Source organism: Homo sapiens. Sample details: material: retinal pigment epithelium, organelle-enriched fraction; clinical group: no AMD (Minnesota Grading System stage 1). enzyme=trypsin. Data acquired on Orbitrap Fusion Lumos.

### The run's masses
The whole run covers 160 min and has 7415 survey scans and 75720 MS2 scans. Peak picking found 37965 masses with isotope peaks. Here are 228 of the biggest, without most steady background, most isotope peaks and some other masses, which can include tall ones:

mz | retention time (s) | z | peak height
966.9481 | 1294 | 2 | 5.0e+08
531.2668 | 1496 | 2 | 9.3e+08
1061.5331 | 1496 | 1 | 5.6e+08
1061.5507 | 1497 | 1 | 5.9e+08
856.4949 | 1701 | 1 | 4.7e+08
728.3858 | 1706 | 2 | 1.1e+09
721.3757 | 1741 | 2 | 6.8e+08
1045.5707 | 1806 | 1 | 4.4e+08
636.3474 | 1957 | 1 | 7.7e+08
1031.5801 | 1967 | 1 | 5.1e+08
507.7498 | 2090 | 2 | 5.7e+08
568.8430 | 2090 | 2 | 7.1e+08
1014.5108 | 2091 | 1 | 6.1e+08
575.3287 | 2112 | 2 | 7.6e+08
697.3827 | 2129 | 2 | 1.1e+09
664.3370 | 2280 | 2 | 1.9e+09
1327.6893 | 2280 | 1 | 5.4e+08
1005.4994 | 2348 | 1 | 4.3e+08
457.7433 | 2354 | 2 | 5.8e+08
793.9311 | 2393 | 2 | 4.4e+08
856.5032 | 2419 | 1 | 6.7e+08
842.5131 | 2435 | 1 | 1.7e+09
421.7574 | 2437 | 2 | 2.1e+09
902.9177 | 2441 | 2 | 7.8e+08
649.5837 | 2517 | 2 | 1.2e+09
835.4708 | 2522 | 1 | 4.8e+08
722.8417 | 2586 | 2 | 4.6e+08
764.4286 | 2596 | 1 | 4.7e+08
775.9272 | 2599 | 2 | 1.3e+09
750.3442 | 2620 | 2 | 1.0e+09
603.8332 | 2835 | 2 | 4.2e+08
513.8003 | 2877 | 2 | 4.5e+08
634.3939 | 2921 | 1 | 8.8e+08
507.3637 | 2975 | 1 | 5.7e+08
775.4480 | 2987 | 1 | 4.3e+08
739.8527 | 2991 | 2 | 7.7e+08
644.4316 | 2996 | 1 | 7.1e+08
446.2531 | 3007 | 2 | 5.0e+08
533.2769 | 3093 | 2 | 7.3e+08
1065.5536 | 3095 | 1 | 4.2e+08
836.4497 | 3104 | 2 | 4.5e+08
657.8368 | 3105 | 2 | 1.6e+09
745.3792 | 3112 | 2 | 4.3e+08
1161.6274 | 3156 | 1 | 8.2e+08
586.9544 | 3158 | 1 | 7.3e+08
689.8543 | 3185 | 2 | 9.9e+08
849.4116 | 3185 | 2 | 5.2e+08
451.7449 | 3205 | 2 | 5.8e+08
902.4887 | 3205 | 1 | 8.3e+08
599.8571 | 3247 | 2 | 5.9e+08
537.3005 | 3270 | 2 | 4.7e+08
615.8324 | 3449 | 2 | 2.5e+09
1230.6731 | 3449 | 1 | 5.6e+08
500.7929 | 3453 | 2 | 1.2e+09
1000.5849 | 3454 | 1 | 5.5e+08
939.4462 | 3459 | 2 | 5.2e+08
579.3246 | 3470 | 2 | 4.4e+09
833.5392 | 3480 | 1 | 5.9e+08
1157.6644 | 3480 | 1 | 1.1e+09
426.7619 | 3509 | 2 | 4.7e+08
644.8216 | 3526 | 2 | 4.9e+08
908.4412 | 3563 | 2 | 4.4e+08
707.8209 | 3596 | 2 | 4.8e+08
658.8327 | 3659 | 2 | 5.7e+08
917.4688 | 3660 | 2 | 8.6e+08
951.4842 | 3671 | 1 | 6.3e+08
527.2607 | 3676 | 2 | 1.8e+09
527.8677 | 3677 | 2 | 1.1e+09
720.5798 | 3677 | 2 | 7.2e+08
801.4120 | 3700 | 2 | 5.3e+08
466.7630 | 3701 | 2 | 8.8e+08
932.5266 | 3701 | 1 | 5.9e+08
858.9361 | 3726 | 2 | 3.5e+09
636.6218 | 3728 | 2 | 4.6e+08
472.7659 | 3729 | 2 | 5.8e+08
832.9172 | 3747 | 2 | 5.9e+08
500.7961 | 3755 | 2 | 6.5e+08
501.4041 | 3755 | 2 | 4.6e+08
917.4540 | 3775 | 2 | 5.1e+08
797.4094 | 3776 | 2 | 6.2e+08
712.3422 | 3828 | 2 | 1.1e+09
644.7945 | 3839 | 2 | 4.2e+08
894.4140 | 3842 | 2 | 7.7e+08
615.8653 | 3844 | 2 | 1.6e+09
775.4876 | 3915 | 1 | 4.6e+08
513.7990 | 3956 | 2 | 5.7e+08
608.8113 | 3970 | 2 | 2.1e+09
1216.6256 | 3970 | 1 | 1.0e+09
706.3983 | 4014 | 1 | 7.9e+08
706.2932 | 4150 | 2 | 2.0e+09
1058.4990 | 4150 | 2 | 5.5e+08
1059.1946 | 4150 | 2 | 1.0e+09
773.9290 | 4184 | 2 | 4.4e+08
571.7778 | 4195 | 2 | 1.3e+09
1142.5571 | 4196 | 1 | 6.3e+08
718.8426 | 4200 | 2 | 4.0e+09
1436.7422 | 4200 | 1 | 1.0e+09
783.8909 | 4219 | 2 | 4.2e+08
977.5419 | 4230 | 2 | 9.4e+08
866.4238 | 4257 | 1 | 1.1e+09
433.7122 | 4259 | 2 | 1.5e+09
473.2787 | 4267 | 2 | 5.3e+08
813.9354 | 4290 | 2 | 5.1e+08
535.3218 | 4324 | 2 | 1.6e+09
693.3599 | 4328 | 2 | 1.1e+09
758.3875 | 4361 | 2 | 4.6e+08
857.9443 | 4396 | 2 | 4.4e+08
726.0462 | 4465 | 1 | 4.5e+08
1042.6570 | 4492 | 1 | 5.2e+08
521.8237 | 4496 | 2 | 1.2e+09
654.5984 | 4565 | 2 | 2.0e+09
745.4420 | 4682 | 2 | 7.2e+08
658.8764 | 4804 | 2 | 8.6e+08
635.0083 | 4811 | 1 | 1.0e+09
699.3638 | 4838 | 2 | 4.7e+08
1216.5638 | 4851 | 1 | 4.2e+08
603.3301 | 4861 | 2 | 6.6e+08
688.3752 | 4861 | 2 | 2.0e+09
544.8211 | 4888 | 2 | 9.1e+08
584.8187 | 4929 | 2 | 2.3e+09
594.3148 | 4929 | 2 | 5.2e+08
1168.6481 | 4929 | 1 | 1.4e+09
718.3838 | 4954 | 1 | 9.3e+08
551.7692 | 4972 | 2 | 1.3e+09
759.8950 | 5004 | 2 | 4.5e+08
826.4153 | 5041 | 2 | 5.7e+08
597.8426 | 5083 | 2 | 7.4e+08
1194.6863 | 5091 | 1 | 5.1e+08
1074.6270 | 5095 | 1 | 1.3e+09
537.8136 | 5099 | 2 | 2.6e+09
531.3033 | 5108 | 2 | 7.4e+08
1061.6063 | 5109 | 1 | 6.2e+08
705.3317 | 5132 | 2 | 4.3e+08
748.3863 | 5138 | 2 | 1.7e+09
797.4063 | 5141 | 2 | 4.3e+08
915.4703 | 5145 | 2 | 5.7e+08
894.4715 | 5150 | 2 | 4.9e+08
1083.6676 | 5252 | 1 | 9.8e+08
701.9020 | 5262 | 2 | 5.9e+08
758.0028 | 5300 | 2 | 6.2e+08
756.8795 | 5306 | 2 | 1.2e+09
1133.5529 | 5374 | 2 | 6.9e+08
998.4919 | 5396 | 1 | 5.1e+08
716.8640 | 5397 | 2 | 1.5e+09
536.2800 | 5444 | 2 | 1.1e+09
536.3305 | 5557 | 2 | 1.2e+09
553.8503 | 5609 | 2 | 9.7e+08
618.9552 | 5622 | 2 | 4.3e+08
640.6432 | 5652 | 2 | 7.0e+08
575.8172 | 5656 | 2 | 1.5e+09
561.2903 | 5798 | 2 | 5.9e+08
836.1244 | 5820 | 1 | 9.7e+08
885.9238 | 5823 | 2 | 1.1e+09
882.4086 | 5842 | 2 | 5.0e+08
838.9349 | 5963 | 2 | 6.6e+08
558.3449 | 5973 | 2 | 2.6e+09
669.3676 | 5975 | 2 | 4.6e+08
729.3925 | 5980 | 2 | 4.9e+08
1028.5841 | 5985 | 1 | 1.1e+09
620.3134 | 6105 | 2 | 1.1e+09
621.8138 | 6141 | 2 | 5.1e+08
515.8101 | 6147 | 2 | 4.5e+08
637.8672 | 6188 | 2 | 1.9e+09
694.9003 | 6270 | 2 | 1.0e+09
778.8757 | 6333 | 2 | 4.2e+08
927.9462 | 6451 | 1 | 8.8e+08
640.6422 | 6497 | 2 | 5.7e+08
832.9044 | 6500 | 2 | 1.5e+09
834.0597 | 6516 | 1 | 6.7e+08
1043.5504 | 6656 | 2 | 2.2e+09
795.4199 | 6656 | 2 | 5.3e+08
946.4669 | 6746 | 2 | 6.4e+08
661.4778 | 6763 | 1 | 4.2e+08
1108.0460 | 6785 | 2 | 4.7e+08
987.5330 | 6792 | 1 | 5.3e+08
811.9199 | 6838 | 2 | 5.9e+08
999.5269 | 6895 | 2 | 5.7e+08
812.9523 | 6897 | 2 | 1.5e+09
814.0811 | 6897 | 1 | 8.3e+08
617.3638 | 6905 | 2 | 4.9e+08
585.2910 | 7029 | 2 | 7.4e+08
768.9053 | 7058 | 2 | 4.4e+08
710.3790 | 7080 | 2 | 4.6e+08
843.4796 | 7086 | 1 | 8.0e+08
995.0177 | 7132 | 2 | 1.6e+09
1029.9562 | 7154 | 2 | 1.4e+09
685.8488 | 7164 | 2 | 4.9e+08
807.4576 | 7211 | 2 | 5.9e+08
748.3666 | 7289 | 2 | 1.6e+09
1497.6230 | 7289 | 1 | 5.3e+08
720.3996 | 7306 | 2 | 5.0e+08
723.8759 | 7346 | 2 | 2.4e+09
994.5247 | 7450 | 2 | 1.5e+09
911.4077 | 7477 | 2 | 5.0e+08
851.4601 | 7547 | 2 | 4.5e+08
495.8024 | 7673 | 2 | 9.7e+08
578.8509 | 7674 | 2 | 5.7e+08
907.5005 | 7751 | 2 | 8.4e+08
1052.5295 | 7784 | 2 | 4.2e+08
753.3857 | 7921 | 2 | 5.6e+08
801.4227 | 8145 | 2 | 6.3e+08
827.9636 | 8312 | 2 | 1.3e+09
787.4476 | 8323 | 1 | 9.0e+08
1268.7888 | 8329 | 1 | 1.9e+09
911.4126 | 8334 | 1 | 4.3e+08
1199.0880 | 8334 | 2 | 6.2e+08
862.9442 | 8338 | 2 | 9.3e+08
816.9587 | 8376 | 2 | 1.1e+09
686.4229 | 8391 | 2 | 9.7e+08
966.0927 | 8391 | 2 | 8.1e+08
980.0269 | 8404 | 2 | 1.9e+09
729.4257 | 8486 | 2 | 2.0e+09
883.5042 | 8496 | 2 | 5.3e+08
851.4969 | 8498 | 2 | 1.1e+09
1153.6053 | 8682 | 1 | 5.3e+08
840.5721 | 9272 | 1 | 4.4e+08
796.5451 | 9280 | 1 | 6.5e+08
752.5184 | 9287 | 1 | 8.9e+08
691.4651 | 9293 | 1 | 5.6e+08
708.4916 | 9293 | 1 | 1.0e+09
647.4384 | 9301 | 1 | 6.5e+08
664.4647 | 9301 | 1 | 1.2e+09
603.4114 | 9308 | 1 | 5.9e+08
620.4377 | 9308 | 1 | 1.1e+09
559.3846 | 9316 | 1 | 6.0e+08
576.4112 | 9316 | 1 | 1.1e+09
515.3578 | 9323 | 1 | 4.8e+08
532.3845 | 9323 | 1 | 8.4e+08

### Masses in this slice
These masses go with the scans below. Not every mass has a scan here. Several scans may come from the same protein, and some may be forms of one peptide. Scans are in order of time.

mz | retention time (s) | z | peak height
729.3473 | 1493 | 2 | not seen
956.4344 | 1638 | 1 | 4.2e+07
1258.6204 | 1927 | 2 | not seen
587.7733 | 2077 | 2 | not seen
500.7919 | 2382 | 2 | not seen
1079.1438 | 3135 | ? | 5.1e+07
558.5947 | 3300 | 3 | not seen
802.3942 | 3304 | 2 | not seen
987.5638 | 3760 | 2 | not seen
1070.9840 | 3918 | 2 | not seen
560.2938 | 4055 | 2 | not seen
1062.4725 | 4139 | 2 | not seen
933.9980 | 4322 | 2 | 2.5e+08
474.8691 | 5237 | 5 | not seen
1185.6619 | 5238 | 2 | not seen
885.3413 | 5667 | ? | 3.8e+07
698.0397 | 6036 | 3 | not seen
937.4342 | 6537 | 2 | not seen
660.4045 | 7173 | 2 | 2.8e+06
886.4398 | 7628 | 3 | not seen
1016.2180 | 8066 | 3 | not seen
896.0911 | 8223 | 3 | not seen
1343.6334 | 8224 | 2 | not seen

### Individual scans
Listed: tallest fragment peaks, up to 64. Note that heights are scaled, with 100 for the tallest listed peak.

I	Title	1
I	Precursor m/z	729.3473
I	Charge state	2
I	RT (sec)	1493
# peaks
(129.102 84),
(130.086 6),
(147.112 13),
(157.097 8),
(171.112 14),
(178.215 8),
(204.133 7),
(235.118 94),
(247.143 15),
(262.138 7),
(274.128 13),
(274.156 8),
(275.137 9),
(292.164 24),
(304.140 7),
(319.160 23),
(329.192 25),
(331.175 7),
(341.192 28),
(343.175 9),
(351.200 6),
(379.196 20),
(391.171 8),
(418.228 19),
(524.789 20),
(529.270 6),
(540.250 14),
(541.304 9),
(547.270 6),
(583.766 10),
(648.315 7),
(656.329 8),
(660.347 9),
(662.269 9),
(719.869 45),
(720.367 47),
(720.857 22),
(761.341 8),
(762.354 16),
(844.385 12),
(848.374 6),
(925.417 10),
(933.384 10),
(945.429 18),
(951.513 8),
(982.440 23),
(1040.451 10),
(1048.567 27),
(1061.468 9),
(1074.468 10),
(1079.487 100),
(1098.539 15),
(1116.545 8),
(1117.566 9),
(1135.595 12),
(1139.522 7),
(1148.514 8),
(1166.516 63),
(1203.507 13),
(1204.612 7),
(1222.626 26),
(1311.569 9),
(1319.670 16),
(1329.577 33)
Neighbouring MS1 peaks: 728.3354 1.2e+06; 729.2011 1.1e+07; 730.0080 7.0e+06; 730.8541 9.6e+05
Peak labels: {"129.102": "y1-18", "130.086": "y1-17", "147.112": "y1", "262.138": "y2", "274.156": "b2-18", "275.137": "b2-17", "292.164": "b2", "319.160": "y3", "351.200": "a3", "379.196": "b3", "418.228": "y4", "540.250": "y10^2", "547.270": "y5", "583.766": "y11^2", "648.315": "y6", "662.269": "internal PGYNTE", "762.354": "y7", "925.417": "y8", "982.440": "y9", "1040.451": "b9", "1061.468": "y10-18", "1079.487": "y10", "1139.522": "b10", "1148.514": "y11-18", "1166.516": "y11", "1311.569": "b12", "1329.577": "y12"}
Likeliest peptide: KYSPGYNTEVGDK
Confidence in the match: secure, 99%
Other contenders: none

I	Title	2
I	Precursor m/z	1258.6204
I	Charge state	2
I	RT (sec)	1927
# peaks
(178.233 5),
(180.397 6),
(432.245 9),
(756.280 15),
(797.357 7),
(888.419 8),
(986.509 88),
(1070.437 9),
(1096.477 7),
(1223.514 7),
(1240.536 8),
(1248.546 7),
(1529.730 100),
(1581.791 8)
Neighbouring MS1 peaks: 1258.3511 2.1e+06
Peak labels: -
Likeliest peptide: not identified

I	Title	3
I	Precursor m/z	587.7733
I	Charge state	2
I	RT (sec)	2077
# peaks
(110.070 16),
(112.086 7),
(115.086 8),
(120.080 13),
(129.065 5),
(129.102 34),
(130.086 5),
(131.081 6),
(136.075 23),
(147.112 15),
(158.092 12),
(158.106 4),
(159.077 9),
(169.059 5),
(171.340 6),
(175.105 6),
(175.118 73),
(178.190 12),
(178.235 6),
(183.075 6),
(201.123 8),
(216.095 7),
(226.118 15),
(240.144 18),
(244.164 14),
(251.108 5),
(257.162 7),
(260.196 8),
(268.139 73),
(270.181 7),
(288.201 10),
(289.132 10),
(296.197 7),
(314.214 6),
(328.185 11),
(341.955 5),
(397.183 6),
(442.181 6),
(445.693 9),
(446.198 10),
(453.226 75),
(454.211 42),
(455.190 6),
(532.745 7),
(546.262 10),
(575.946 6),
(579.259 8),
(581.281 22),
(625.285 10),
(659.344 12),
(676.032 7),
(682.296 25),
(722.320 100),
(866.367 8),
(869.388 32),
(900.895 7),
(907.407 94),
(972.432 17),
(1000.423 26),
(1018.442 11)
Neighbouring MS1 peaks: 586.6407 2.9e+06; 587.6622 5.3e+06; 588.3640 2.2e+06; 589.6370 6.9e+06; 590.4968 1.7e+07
Peak labels: {"112.086": "imm. R-17", "120.080": "imm. F", "158.092": "y1-17", "175.118": "y1", "226.118": "internal PQ", "240.144": "a2", "268.139": "b2", "289.132": "y2-17", "445.693": "y8-17^2", "446.198": "y8-17^2 isotope", "453.226": "y3", "454.211": "y8^2", "455.190": "internal PQGGD", "579.259": "parent-17^2", "682.296": "y6", "722.320": "b7", "869.388": "b8", "907.407": "y8", "972.432": "a9", "1000.423": "b9"}
Likeliest peptide: (pyro)-QRPQGGDFMR
Confidence in the match: secure, 99%
Other contenders: none

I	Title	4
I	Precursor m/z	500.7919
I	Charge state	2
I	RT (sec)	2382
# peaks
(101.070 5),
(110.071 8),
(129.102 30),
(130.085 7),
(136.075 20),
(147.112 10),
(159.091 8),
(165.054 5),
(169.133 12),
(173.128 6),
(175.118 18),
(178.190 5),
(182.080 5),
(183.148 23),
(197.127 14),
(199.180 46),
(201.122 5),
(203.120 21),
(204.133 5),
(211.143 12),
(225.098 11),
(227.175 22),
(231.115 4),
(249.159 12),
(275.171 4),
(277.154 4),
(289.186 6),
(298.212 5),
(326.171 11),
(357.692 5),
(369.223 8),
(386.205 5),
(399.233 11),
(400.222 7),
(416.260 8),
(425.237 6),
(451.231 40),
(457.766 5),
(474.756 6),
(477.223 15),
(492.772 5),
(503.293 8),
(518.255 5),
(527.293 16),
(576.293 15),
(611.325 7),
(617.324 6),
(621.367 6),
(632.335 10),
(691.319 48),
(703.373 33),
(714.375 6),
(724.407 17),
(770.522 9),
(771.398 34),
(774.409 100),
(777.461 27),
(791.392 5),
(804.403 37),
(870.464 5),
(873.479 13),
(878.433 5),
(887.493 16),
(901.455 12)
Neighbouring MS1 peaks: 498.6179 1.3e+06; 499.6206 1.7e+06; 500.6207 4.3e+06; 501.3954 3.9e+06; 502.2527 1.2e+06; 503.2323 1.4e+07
Peak labels: {"101.070": "imm. Q", "175.118": "y1", "199.180": "a2", "227.175": "b2", "298.212": "b3", "503.293": "y4", "632.335": "y5", "703.373": "y6", "774.409": "y7", "870.464": "y8-17", "887.493": "y8"}
Likeliest peptide: ILAAEQLSR
Confidence in the match: secure, 99%
Other contenders: none

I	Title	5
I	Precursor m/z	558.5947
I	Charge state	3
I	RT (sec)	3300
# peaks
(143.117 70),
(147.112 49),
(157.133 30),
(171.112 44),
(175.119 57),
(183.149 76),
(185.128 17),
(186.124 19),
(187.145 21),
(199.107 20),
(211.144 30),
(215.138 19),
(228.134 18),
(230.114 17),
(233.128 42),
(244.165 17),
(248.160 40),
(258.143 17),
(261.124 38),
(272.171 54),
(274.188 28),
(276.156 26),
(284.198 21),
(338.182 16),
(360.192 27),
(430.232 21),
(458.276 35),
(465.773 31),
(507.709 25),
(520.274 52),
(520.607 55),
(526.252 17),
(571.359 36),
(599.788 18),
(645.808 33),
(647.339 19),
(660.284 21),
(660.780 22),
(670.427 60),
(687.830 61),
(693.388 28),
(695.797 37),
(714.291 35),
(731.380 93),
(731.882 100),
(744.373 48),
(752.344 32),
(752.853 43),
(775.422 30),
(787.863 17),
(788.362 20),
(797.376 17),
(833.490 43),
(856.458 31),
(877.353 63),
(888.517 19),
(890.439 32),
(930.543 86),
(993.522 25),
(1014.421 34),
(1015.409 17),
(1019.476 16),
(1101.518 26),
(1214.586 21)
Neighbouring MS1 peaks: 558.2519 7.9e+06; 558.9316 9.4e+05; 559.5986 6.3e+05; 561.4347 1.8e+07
Peak labels: {"143.117": "a2", "171.112": "b2", "175.119": "y1", "230.114": "internal AGT", "284.198": "b3", "507.709": "y7^2", "660.284": "y10^2", "660.780": "y10^2 isotope", "695.797": "y11^2", "714.291": "y5", "752.344": "y12^2", "787.863": "y13^2", "788.362": "y13^2 isotope", "877.353": "y6", "1014.421": "y7"}
Likeliest peptide: VALAGTFHYYSC(cam)ER
Confidence in the match: secure, 99%
Other contenders: none

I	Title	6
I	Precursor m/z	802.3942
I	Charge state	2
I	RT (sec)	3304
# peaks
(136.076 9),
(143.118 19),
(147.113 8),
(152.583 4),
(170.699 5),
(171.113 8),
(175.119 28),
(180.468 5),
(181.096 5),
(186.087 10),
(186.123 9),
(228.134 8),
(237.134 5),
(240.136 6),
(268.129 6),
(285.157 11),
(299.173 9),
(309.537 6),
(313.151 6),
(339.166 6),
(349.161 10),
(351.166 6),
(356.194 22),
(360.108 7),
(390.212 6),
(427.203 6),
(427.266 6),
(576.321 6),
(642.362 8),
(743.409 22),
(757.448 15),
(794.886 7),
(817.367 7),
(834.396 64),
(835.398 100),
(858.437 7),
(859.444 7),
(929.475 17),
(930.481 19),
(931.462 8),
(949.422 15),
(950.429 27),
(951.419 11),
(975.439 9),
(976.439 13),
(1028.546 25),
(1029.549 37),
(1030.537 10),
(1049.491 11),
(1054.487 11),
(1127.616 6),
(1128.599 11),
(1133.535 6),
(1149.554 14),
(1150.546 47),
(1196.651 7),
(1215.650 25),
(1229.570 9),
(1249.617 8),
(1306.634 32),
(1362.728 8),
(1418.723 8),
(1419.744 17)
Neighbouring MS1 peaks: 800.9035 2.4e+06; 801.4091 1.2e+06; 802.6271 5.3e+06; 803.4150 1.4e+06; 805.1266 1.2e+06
Peak labels: {"136.076": "imm. Y", "143.118": "a2", "171.113": "b2", "175.119": "y1", "285.157": "internal VQG", "299.173": "b3", "339.166": "b4-17", "356.194": "b4", "427.203": "y3", "817.367": "y6-17", "834.396": "y6", "949.422": "y7", "1030.537": "b10", "1149.554": "y9"}
Likeliest peptide: AVQGVTVDPYFHDR
Confidence in the match: secure, 99%
Other contenders: none

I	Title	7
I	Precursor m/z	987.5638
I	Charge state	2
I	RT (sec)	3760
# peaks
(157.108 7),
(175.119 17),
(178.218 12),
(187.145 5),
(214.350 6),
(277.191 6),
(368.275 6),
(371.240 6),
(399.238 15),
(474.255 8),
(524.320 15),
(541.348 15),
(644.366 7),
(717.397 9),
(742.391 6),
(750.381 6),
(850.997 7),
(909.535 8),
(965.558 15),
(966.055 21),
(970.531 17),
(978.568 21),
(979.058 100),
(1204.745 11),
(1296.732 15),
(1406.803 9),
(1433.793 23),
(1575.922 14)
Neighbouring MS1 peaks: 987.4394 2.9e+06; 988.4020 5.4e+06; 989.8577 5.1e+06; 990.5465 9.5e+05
Peak labels: {"157.108": "y1-18", "175.119": "y1", "371.240": "a3", "399.238": "b3", "524.320": "y5-17", "541.348": "y5", "717.397": "b13^2", "970.531": "b9", "978.568": "parent-18^2", "979.058": "parent-17^2", "1296.732": "b12", "1433.793": "b13", "1575.922": "y15"}
Likeliest peptide: RLEGTNVTVNVLHPGIVR
Confidence in the match: probable, 90%
Other contenders: none

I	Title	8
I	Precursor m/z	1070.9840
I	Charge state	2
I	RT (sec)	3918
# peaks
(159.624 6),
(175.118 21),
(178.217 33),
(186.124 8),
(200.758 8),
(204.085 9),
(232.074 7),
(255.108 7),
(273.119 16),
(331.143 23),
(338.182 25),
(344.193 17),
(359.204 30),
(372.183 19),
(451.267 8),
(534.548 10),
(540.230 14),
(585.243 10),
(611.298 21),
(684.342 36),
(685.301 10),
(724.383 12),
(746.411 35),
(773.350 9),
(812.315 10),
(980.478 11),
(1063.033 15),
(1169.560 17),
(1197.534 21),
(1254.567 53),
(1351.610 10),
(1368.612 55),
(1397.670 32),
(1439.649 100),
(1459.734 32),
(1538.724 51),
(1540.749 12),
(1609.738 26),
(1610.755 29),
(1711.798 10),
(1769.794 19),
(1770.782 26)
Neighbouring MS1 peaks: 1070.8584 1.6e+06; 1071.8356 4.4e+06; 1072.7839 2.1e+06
Peak labels: {"175.118": "y1", "232.074": "internal C(cam)A", "255.108": "b3-18", "273.119": "b3", "331.143": "internal VC(cam)A", "338.182": "y2", "344.193": "a4", "372.183": "b4", "451.267": "y3", "585.243": "b6-18", "611.298": "y4", "685.301": "b7-17", "724.383": "y5", "773.350": "b8", "1197.534": "y9", "1254.567": "y10", "1351.610": "y11-17", "1368.612": "y11", "1439.649": "y12", "1538.724": "y13", "1609.738": "y14", "1610.755": "y14 isotope", "1769.794": "y15"}
Likeliest peptide: GTNVC(cam)AVANGGC(cam)QQLC(cam)LYR
Confidence in the match: secure, 99%
Other contenders: none

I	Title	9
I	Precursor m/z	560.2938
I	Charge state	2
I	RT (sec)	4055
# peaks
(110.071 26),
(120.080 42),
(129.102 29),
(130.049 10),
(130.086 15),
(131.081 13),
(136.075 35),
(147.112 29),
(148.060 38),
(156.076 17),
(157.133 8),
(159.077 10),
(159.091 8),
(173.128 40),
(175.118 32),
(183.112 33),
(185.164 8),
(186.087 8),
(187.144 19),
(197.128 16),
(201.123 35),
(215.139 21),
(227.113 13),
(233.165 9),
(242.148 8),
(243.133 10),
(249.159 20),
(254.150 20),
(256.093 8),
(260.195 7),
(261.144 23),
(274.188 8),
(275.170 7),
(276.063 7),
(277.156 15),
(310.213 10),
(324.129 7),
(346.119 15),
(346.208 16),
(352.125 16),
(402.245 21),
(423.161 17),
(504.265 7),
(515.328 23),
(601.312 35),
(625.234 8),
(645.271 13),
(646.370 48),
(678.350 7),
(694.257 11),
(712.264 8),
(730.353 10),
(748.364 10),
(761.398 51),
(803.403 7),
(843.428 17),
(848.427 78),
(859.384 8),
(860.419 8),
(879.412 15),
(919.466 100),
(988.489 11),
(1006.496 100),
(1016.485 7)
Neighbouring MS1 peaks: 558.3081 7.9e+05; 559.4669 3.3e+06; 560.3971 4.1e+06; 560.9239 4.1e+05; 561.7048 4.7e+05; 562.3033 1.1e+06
Peak labels: {"131.081": "internal SA-28", "159.077": "internal SA", "173.128": "a2", "175.118": "y1", "183.112": "b2-18", "201.123": "b2", "242.148": "internal LQ", "254.150": "b3-18", "274.188": "y2", "402.245": "y3", "515.328": "y4", "646.370": "y5", "761.398": "y6", "848.427": "y7", "919.466": "y8", "988.489": "y9-18", "1006.496": "y9"}
Likeliest peptide: LSASDMLQVR
Confidence in the match: secure, 99%
Other contenders: none

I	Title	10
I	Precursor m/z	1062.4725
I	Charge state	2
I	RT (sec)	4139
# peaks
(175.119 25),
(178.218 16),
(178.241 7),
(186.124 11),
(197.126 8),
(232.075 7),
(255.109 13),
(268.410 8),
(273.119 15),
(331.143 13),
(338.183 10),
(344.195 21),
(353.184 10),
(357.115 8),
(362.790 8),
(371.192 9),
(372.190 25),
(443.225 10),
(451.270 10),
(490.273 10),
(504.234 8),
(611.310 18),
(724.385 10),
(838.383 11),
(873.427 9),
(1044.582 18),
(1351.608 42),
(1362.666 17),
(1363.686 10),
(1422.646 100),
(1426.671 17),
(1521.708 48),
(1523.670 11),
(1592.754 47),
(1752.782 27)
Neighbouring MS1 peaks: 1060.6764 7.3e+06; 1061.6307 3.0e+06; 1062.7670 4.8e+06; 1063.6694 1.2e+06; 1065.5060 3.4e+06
Peak labels: {"175.119": "y1", "232.075": "internal C(cam)A", "255.109": "b3-18", "273.119": "b3", "331.143": "internal VC(cam)A", "338.183": "y2", "344.195": "a4", "372.190": "b4", "451.270": "y3", "611.310": "y4", "724.385": "y5", "1351.608": "y11", "1422.646": "y12", "1521.708": "y13", "1592.754": "y14", "1752.782": "y15"}
Likeliest peptide: GTNVC(cam)AVAN(-nh3)GGC(cam)QQLC(cam)LYR
Confidence in the match: outside chance, 35%
Other contenders: GTNVC(cam)AVANGGC(cam)Q(-nh3)QLC(cam)LYR [outside chance, 20%]; GTNVC(cam)AVANGGC(cam)QQ(-nh3)LC(cam)LYR [outside chance, 20%]
The doubt is over which residue is modified.

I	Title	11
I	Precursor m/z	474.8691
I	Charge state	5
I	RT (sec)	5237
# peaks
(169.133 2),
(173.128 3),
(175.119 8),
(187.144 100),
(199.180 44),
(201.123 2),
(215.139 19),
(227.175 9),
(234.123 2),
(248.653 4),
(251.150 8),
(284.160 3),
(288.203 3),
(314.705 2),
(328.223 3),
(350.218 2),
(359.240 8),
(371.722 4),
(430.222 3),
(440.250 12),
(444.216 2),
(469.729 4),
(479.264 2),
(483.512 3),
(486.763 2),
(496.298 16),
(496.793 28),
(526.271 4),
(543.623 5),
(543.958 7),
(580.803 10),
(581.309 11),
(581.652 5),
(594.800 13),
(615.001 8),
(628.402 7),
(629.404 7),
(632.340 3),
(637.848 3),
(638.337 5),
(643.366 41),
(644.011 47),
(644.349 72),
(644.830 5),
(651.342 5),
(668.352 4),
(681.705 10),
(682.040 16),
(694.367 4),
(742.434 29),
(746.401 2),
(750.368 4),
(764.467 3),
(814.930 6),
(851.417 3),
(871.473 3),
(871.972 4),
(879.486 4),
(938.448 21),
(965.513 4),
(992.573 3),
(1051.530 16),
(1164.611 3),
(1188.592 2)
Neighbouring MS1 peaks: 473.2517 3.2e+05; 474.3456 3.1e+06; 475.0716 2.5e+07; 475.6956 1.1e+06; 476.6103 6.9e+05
Peak labels: {"173.128": "internal IS-28", "175.119": "y1", "187.144": "a2", "199.180": "internal LL-28", "201.123": "internal IS", "215.139": "b2", "227.175": "internal LL", "248.653": "y4^2", "251.150": "internal LH", "288.203": "y2", "328.223": "b3", "350.218": "internal LHV", "359.240": "y3", "371.722": "y6^2", "440.250": "y7^2", "496.298": "y4", "496.793": "y8^2", "543.623": "y13^3", "543.958": "y13^3 isotope", "615.001": "y15^3", "643.366": "y5", "644.011": "y16^3", "644.349": "y16^3 isotope", "668.352": "y11^2", "681.705": "y17^3", "682.040": "y17^3 isotope", "742.434": "y6", "746.401": "y12^2", "814.930": "y13^2", "871.473": "y14^2", "871.972": "y14^2 isotope", "879.486": "y7", "965.513": "y16^2", "992.573": "y8"}
Likeliest peptide: TLLISTLHRPMDLHVFHALR
Confidence in the match: secure, 99%
Other contenders: none

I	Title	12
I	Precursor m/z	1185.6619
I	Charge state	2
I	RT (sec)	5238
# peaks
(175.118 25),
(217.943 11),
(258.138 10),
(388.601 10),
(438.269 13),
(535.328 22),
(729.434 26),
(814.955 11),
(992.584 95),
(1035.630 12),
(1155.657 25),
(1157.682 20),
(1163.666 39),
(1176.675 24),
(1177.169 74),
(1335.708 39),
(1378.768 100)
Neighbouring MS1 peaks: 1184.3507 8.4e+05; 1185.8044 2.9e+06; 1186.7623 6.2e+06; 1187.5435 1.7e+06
Peak labels: {"175.118": "y1", "814.955": "b14^2", "992.584": "y8", "1035.630": "b9", "1176.675": "parent-18^2", "1177.169": "parent-17^2", "1335.708": "y11", "1378.768": "b12"}
Likeliest peptide: TLLISTLHRPMDLHVFHALR
Confidence in the match: uncertain, 60%
Other contenders: none

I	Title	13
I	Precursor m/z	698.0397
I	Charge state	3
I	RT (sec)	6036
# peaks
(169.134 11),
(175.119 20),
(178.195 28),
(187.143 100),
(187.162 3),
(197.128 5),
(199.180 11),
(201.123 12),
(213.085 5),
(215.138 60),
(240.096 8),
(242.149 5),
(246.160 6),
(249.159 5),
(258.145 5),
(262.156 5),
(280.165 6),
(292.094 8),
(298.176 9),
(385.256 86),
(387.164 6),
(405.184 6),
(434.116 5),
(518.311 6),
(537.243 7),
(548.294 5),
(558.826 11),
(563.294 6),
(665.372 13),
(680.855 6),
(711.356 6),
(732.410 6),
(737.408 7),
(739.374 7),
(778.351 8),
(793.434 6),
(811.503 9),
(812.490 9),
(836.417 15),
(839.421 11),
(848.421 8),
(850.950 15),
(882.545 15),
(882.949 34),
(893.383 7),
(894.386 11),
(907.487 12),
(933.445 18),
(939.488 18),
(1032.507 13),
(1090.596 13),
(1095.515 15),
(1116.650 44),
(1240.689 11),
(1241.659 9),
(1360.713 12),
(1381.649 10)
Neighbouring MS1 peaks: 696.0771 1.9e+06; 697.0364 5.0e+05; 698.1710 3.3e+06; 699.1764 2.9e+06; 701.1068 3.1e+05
Peak labels: {"175.119": "y1", "187.143": "a2", "197.128": "b2-18", "201.123": "internal IS", "213.085": "internal DP", "215.138": "b2", "258.145": "internal ISG", "292.094": "internal SGM(ox)", "385.256": "y3", "518.311": "internal PHAIV", "558.826": "y10^2", "680.855": "y12^2", "732.410": "b7", "737.408": "y13^2", "811.503": "y7", "839.421": "y15^2", "850.950": "y16-64^2", "882.545": "y8", "882.949": "y16^2", "907.487": "y17-64^2", "939.488": "y17^2", "1116.650": "y10", "1360.713": "y12"}
Likeliest peptide: TLISGM(ox)IDEPHAIVVDPLR
Confidence in the match: secure, 99%
Other contenders: none

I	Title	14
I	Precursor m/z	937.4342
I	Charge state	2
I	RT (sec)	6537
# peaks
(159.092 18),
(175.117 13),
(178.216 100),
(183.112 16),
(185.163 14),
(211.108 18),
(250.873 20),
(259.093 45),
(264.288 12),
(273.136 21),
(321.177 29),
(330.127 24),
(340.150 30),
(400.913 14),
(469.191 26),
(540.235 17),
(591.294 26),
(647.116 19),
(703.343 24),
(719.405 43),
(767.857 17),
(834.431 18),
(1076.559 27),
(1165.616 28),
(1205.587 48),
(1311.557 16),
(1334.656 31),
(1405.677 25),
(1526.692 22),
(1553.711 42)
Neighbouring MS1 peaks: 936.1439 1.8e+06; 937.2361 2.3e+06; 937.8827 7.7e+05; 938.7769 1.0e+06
Peak labels: {"183.112": "a2", "211.108": "b2", "259.093": "internal EE", "321.177": "y3", "330.127": "internal EEA", "340.150": "b3", "469.191": "b4", "540.235": "b5", "703.343": "y12^2", "719.405": "y6", "767.857": "y13^2", "834.431": "y7", "1076.559": "y9", "1311.557": "b11", "1405.677": "y12"}
Likeliest peptide: (pyro)-QVEEAEEEIDRLESSK
Confidence in the match: secure, 99%
Other contenders: none

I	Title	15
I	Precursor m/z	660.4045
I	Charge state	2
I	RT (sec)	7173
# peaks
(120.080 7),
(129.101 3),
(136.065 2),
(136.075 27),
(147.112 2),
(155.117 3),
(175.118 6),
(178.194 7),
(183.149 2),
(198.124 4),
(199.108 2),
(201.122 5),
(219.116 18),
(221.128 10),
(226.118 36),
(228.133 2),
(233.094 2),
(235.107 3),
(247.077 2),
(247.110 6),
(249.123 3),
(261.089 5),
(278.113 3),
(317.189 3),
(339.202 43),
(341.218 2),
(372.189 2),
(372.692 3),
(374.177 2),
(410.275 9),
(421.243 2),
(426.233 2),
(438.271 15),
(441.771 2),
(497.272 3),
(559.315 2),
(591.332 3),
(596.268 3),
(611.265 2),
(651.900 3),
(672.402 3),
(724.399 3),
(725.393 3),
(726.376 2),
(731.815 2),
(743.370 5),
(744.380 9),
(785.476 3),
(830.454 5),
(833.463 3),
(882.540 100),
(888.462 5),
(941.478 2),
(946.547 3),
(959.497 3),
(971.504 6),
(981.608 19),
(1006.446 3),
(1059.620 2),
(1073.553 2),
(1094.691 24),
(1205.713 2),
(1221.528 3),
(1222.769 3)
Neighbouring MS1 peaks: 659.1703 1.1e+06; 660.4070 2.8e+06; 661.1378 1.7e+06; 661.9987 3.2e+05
Peak labels: {"175.118": "y1", "198.124": "a2", "226.118": "b2", "317.189": "y3", "339.202": "b3", "341.218": "internal QLV", "410.275": "a4", "421.243": "b4-17", "438.271": "b4", "441.771": "y8^2", "559.315": "y5", "651.900": "parent-17^2", "672.402": "y6", "785.476": "y7", "882.540": "y8", "981.608": "y9", "1094.691": "y10", "1205.713": "y11-17"}
Likeliest peptide: PQLVPILIEAAR
Confidence in the match: secure, 99%
Other contenders: none

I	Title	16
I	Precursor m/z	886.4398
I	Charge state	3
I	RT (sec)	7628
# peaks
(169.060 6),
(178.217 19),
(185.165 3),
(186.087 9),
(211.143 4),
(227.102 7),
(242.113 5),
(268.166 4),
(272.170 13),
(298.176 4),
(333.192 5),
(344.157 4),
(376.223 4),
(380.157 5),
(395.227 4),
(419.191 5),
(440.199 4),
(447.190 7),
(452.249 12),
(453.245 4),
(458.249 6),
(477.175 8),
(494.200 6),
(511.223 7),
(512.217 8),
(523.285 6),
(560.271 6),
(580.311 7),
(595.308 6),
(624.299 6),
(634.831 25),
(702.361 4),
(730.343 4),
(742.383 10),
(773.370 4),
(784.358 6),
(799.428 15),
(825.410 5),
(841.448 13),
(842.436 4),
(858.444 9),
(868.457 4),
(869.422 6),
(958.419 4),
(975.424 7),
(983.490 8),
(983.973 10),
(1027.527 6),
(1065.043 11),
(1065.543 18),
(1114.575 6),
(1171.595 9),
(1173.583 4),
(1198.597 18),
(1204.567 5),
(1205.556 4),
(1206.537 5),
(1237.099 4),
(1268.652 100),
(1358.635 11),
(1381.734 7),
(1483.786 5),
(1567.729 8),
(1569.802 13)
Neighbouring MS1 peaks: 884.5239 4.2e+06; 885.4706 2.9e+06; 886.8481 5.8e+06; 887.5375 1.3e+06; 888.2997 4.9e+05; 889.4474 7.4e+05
Peak labels: {"169.060": "b2-17", "186.087": "b2", "211.143": "internal LP", "227.102": "internal PE", "242.113": "internal PGS", "268.166": "internal LPG", "272.170": "y2", "344.157": "b4", "458.249": "y3", "511.223": "b6-18", "560.271": "internal PEGYI", "595.308": "y4", "634.831": "y11^2", "742.383": "y5", "841.448": "y6", "975.424": "b10", "1065.043": "y19^2", "1065.543": "y19^2 isotope", "1114.575": "y9", "1171.595": "y10", "1268.652": "y11", "1381.734": "y12", "1569.802": "y14"}
Likeliest peptide: GQGTANPEGYISTLPGSSVVFHWPR
Confidence in the match: secure, 99%
Other contenders: none

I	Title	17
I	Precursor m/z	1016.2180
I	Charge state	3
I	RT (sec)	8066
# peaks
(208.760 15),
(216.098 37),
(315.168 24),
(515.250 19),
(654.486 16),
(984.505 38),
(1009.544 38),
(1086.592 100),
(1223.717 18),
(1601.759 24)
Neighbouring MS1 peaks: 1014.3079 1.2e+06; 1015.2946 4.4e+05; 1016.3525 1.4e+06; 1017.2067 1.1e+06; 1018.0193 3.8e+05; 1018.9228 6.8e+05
Peak labels: {"216.098": "b2", "315.168": "b3", "515.250": "y4", "1009.544": "y18^2", "1086.592": "y9"}
Likeliest peptide: SQVTSTPISKPPPPLETSLPFLTIPENR
Confidence in the match: uncertain, 60%
Other contenders: none

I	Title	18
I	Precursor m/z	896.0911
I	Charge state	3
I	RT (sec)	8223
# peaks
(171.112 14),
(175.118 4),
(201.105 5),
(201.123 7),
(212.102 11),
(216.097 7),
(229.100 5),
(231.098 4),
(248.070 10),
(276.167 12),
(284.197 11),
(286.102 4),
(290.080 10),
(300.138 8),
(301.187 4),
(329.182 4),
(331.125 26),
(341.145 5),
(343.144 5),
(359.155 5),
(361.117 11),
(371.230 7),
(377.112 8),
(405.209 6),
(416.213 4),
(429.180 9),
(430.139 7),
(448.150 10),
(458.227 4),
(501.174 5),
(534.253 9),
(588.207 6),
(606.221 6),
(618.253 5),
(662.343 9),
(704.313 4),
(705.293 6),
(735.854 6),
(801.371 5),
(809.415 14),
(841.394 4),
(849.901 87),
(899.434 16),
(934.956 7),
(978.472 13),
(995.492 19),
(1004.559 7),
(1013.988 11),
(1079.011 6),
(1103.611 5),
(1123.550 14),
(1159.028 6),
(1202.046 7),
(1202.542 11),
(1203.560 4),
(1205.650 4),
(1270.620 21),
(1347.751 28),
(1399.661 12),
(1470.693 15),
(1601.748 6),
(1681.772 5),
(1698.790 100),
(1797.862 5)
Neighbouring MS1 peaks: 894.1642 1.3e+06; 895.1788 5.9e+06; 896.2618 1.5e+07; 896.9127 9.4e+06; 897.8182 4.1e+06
Peak labels: {"171.112": "b2", "175.118": "y1", "201.105": "internal PM-28", "201.123": "internal LS", "229.100": "internal PM", "231.098": "internal ET", "248.070": "internal SC(cam)", "276.167": "y2", "284.197": "b3", "290.080": "internal C(cam)E", "300.138": "internal PMA", "329.182": "internal ASAV", "359.155": "internal EASA", "361.117": "internal C(cam)EA", "371.230": "b4", "377.112": "internal SC(cam)E", "405.209": "y3", "429.180": "internal PMAE", "448.150": "internal SC(cam)EA", "534.253": "y4", "662.343": "y5", "735.854": "y11^2", "801.371": "y12^2", "809.415": "y6", "841.394": "y13-17^2", "849.901": "y13^2", "899.434": "y14^2", "934.956": "y15^2", "978.472": "y16^2", "995.492": "y7", "1013.988": "y17^2", "1123.550": "y8", "1202.046": "y20^2", "1202.542": "y20^2 isotope", "1270.620": "y9", "1399.661": "y10", "1470.693": "y11", "1601.748": "y12", "1681.772": "y13-17", "1698.790": "y13", "1797.862": "y14"}
Likeliest peptide: GILSC(cam)EASAVPMAEFQWFKEETR
Confidence in the match: secure, 99%
Other contenders: none

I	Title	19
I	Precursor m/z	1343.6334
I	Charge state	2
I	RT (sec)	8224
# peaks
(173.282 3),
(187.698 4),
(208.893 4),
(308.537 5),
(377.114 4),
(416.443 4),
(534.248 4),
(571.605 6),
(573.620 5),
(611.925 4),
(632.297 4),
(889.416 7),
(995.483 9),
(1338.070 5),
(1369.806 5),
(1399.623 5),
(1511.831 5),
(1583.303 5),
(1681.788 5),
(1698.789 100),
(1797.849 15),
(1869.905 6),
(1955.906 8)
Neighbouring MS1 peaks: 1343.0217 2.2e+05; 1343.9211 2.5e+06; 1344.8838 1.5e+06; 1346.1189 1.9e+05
The same neutral mass as scan 18, in a different charge state and at about the same time. The peaks in common include scan 18's y4, y7, y13 and y14.
Peak labels: {"534.248": "y4", "889.416": "b9", "995.483": "y7", "1681.788": "y13-17", "1698.789": "y13", "1797.849": "y14", "1955.906": "y16"}
Likeliest peptide: GILSC(cam)EASAVPMAEFQWFKEETR
Confidence in the match: uncertain, 60%
Other contenders: none

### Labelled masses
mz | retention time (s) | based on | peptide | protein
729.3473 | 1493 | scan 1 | KYSPGYNTEVGDK | NDUFA10
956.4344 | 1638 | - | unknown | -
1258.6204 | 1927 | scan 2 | unknown | -
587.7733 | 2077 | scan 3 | (pyro)-QRPQGGDFMR | NPC1
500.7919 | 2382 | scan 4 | ILAAEQLSR | NSDHL
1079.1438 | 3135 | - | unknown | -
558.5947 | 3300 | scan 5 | VALAGTFHYYSC(cam)ER | NSDHL
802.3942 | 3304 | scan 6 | AVQGVTVDPYFHDR | MIOS
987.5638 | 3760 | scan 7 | RLEGTNVTVNVLHPGIVR | RDH14
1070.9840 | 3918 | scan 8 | GTNVC(cam)AVANGGC(cam)QQLC(cam)LYR | LRP1
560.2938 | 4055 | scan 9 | LSASDMLQVR | WDR48
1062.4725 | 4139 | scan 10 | GTNVC(cam)AVAN(-nh3)GGC(cam)QQLC(cam)LYR (only a guess) | LRP1, if the peptide is right
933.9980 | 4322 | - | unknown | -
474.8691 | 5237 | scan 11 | TLLISTLHRPMDLHVFHALR | LRP1
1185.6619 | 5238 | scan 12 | TLLISTLHRPMDLHVFHALR (uncertain) | LRP1, if the peptide is right
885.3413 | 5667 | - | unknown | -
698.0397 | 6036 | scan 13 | TLISGM(ox)IDEPHAIVVDPLR | LRP1
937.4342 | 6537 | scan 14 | (pyro)-QVEEAEEEIDRLESSK | CGNL1
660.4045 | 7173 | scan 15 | PQLVPILIEAAR | NSDHL
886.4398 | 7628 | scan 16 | GQGTANPEGYISTLPGSSVVFHWPR | VPS13D
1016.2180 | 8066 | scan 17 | SQVTSTPISKPPPPLETSLPFLTIPENR (uncertain) | KANK1, if the peptide is right
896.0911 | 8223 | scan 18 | GILSC(cam)EASAVPMAEFQWFKEETR | OPCML
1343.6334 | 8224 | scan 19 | GILSC(cam)EASAVPMAEFQWFKEETR (uncertain) | OPCML, if the peptide is right

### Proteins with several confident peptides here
- Scans 4, 5 and 15: 3 peptides of Sterol-4-alpha-carboxylate 3-dehydrogenase, decarboxylating (NSDHL, Q15738). These scans cover residues 209-220, 248-256 and 329-342 of its 373 residues.
- Scans 8, 11 and 13: 3 peptides of Prolow-density lipoprotein receptor-related protein 1 (LRP1, Q07954). These scans cover residues 2155-2173, 3266-3285 and 3994-4012 of its 4544 residues. Scans 10 and 12 may belong here too.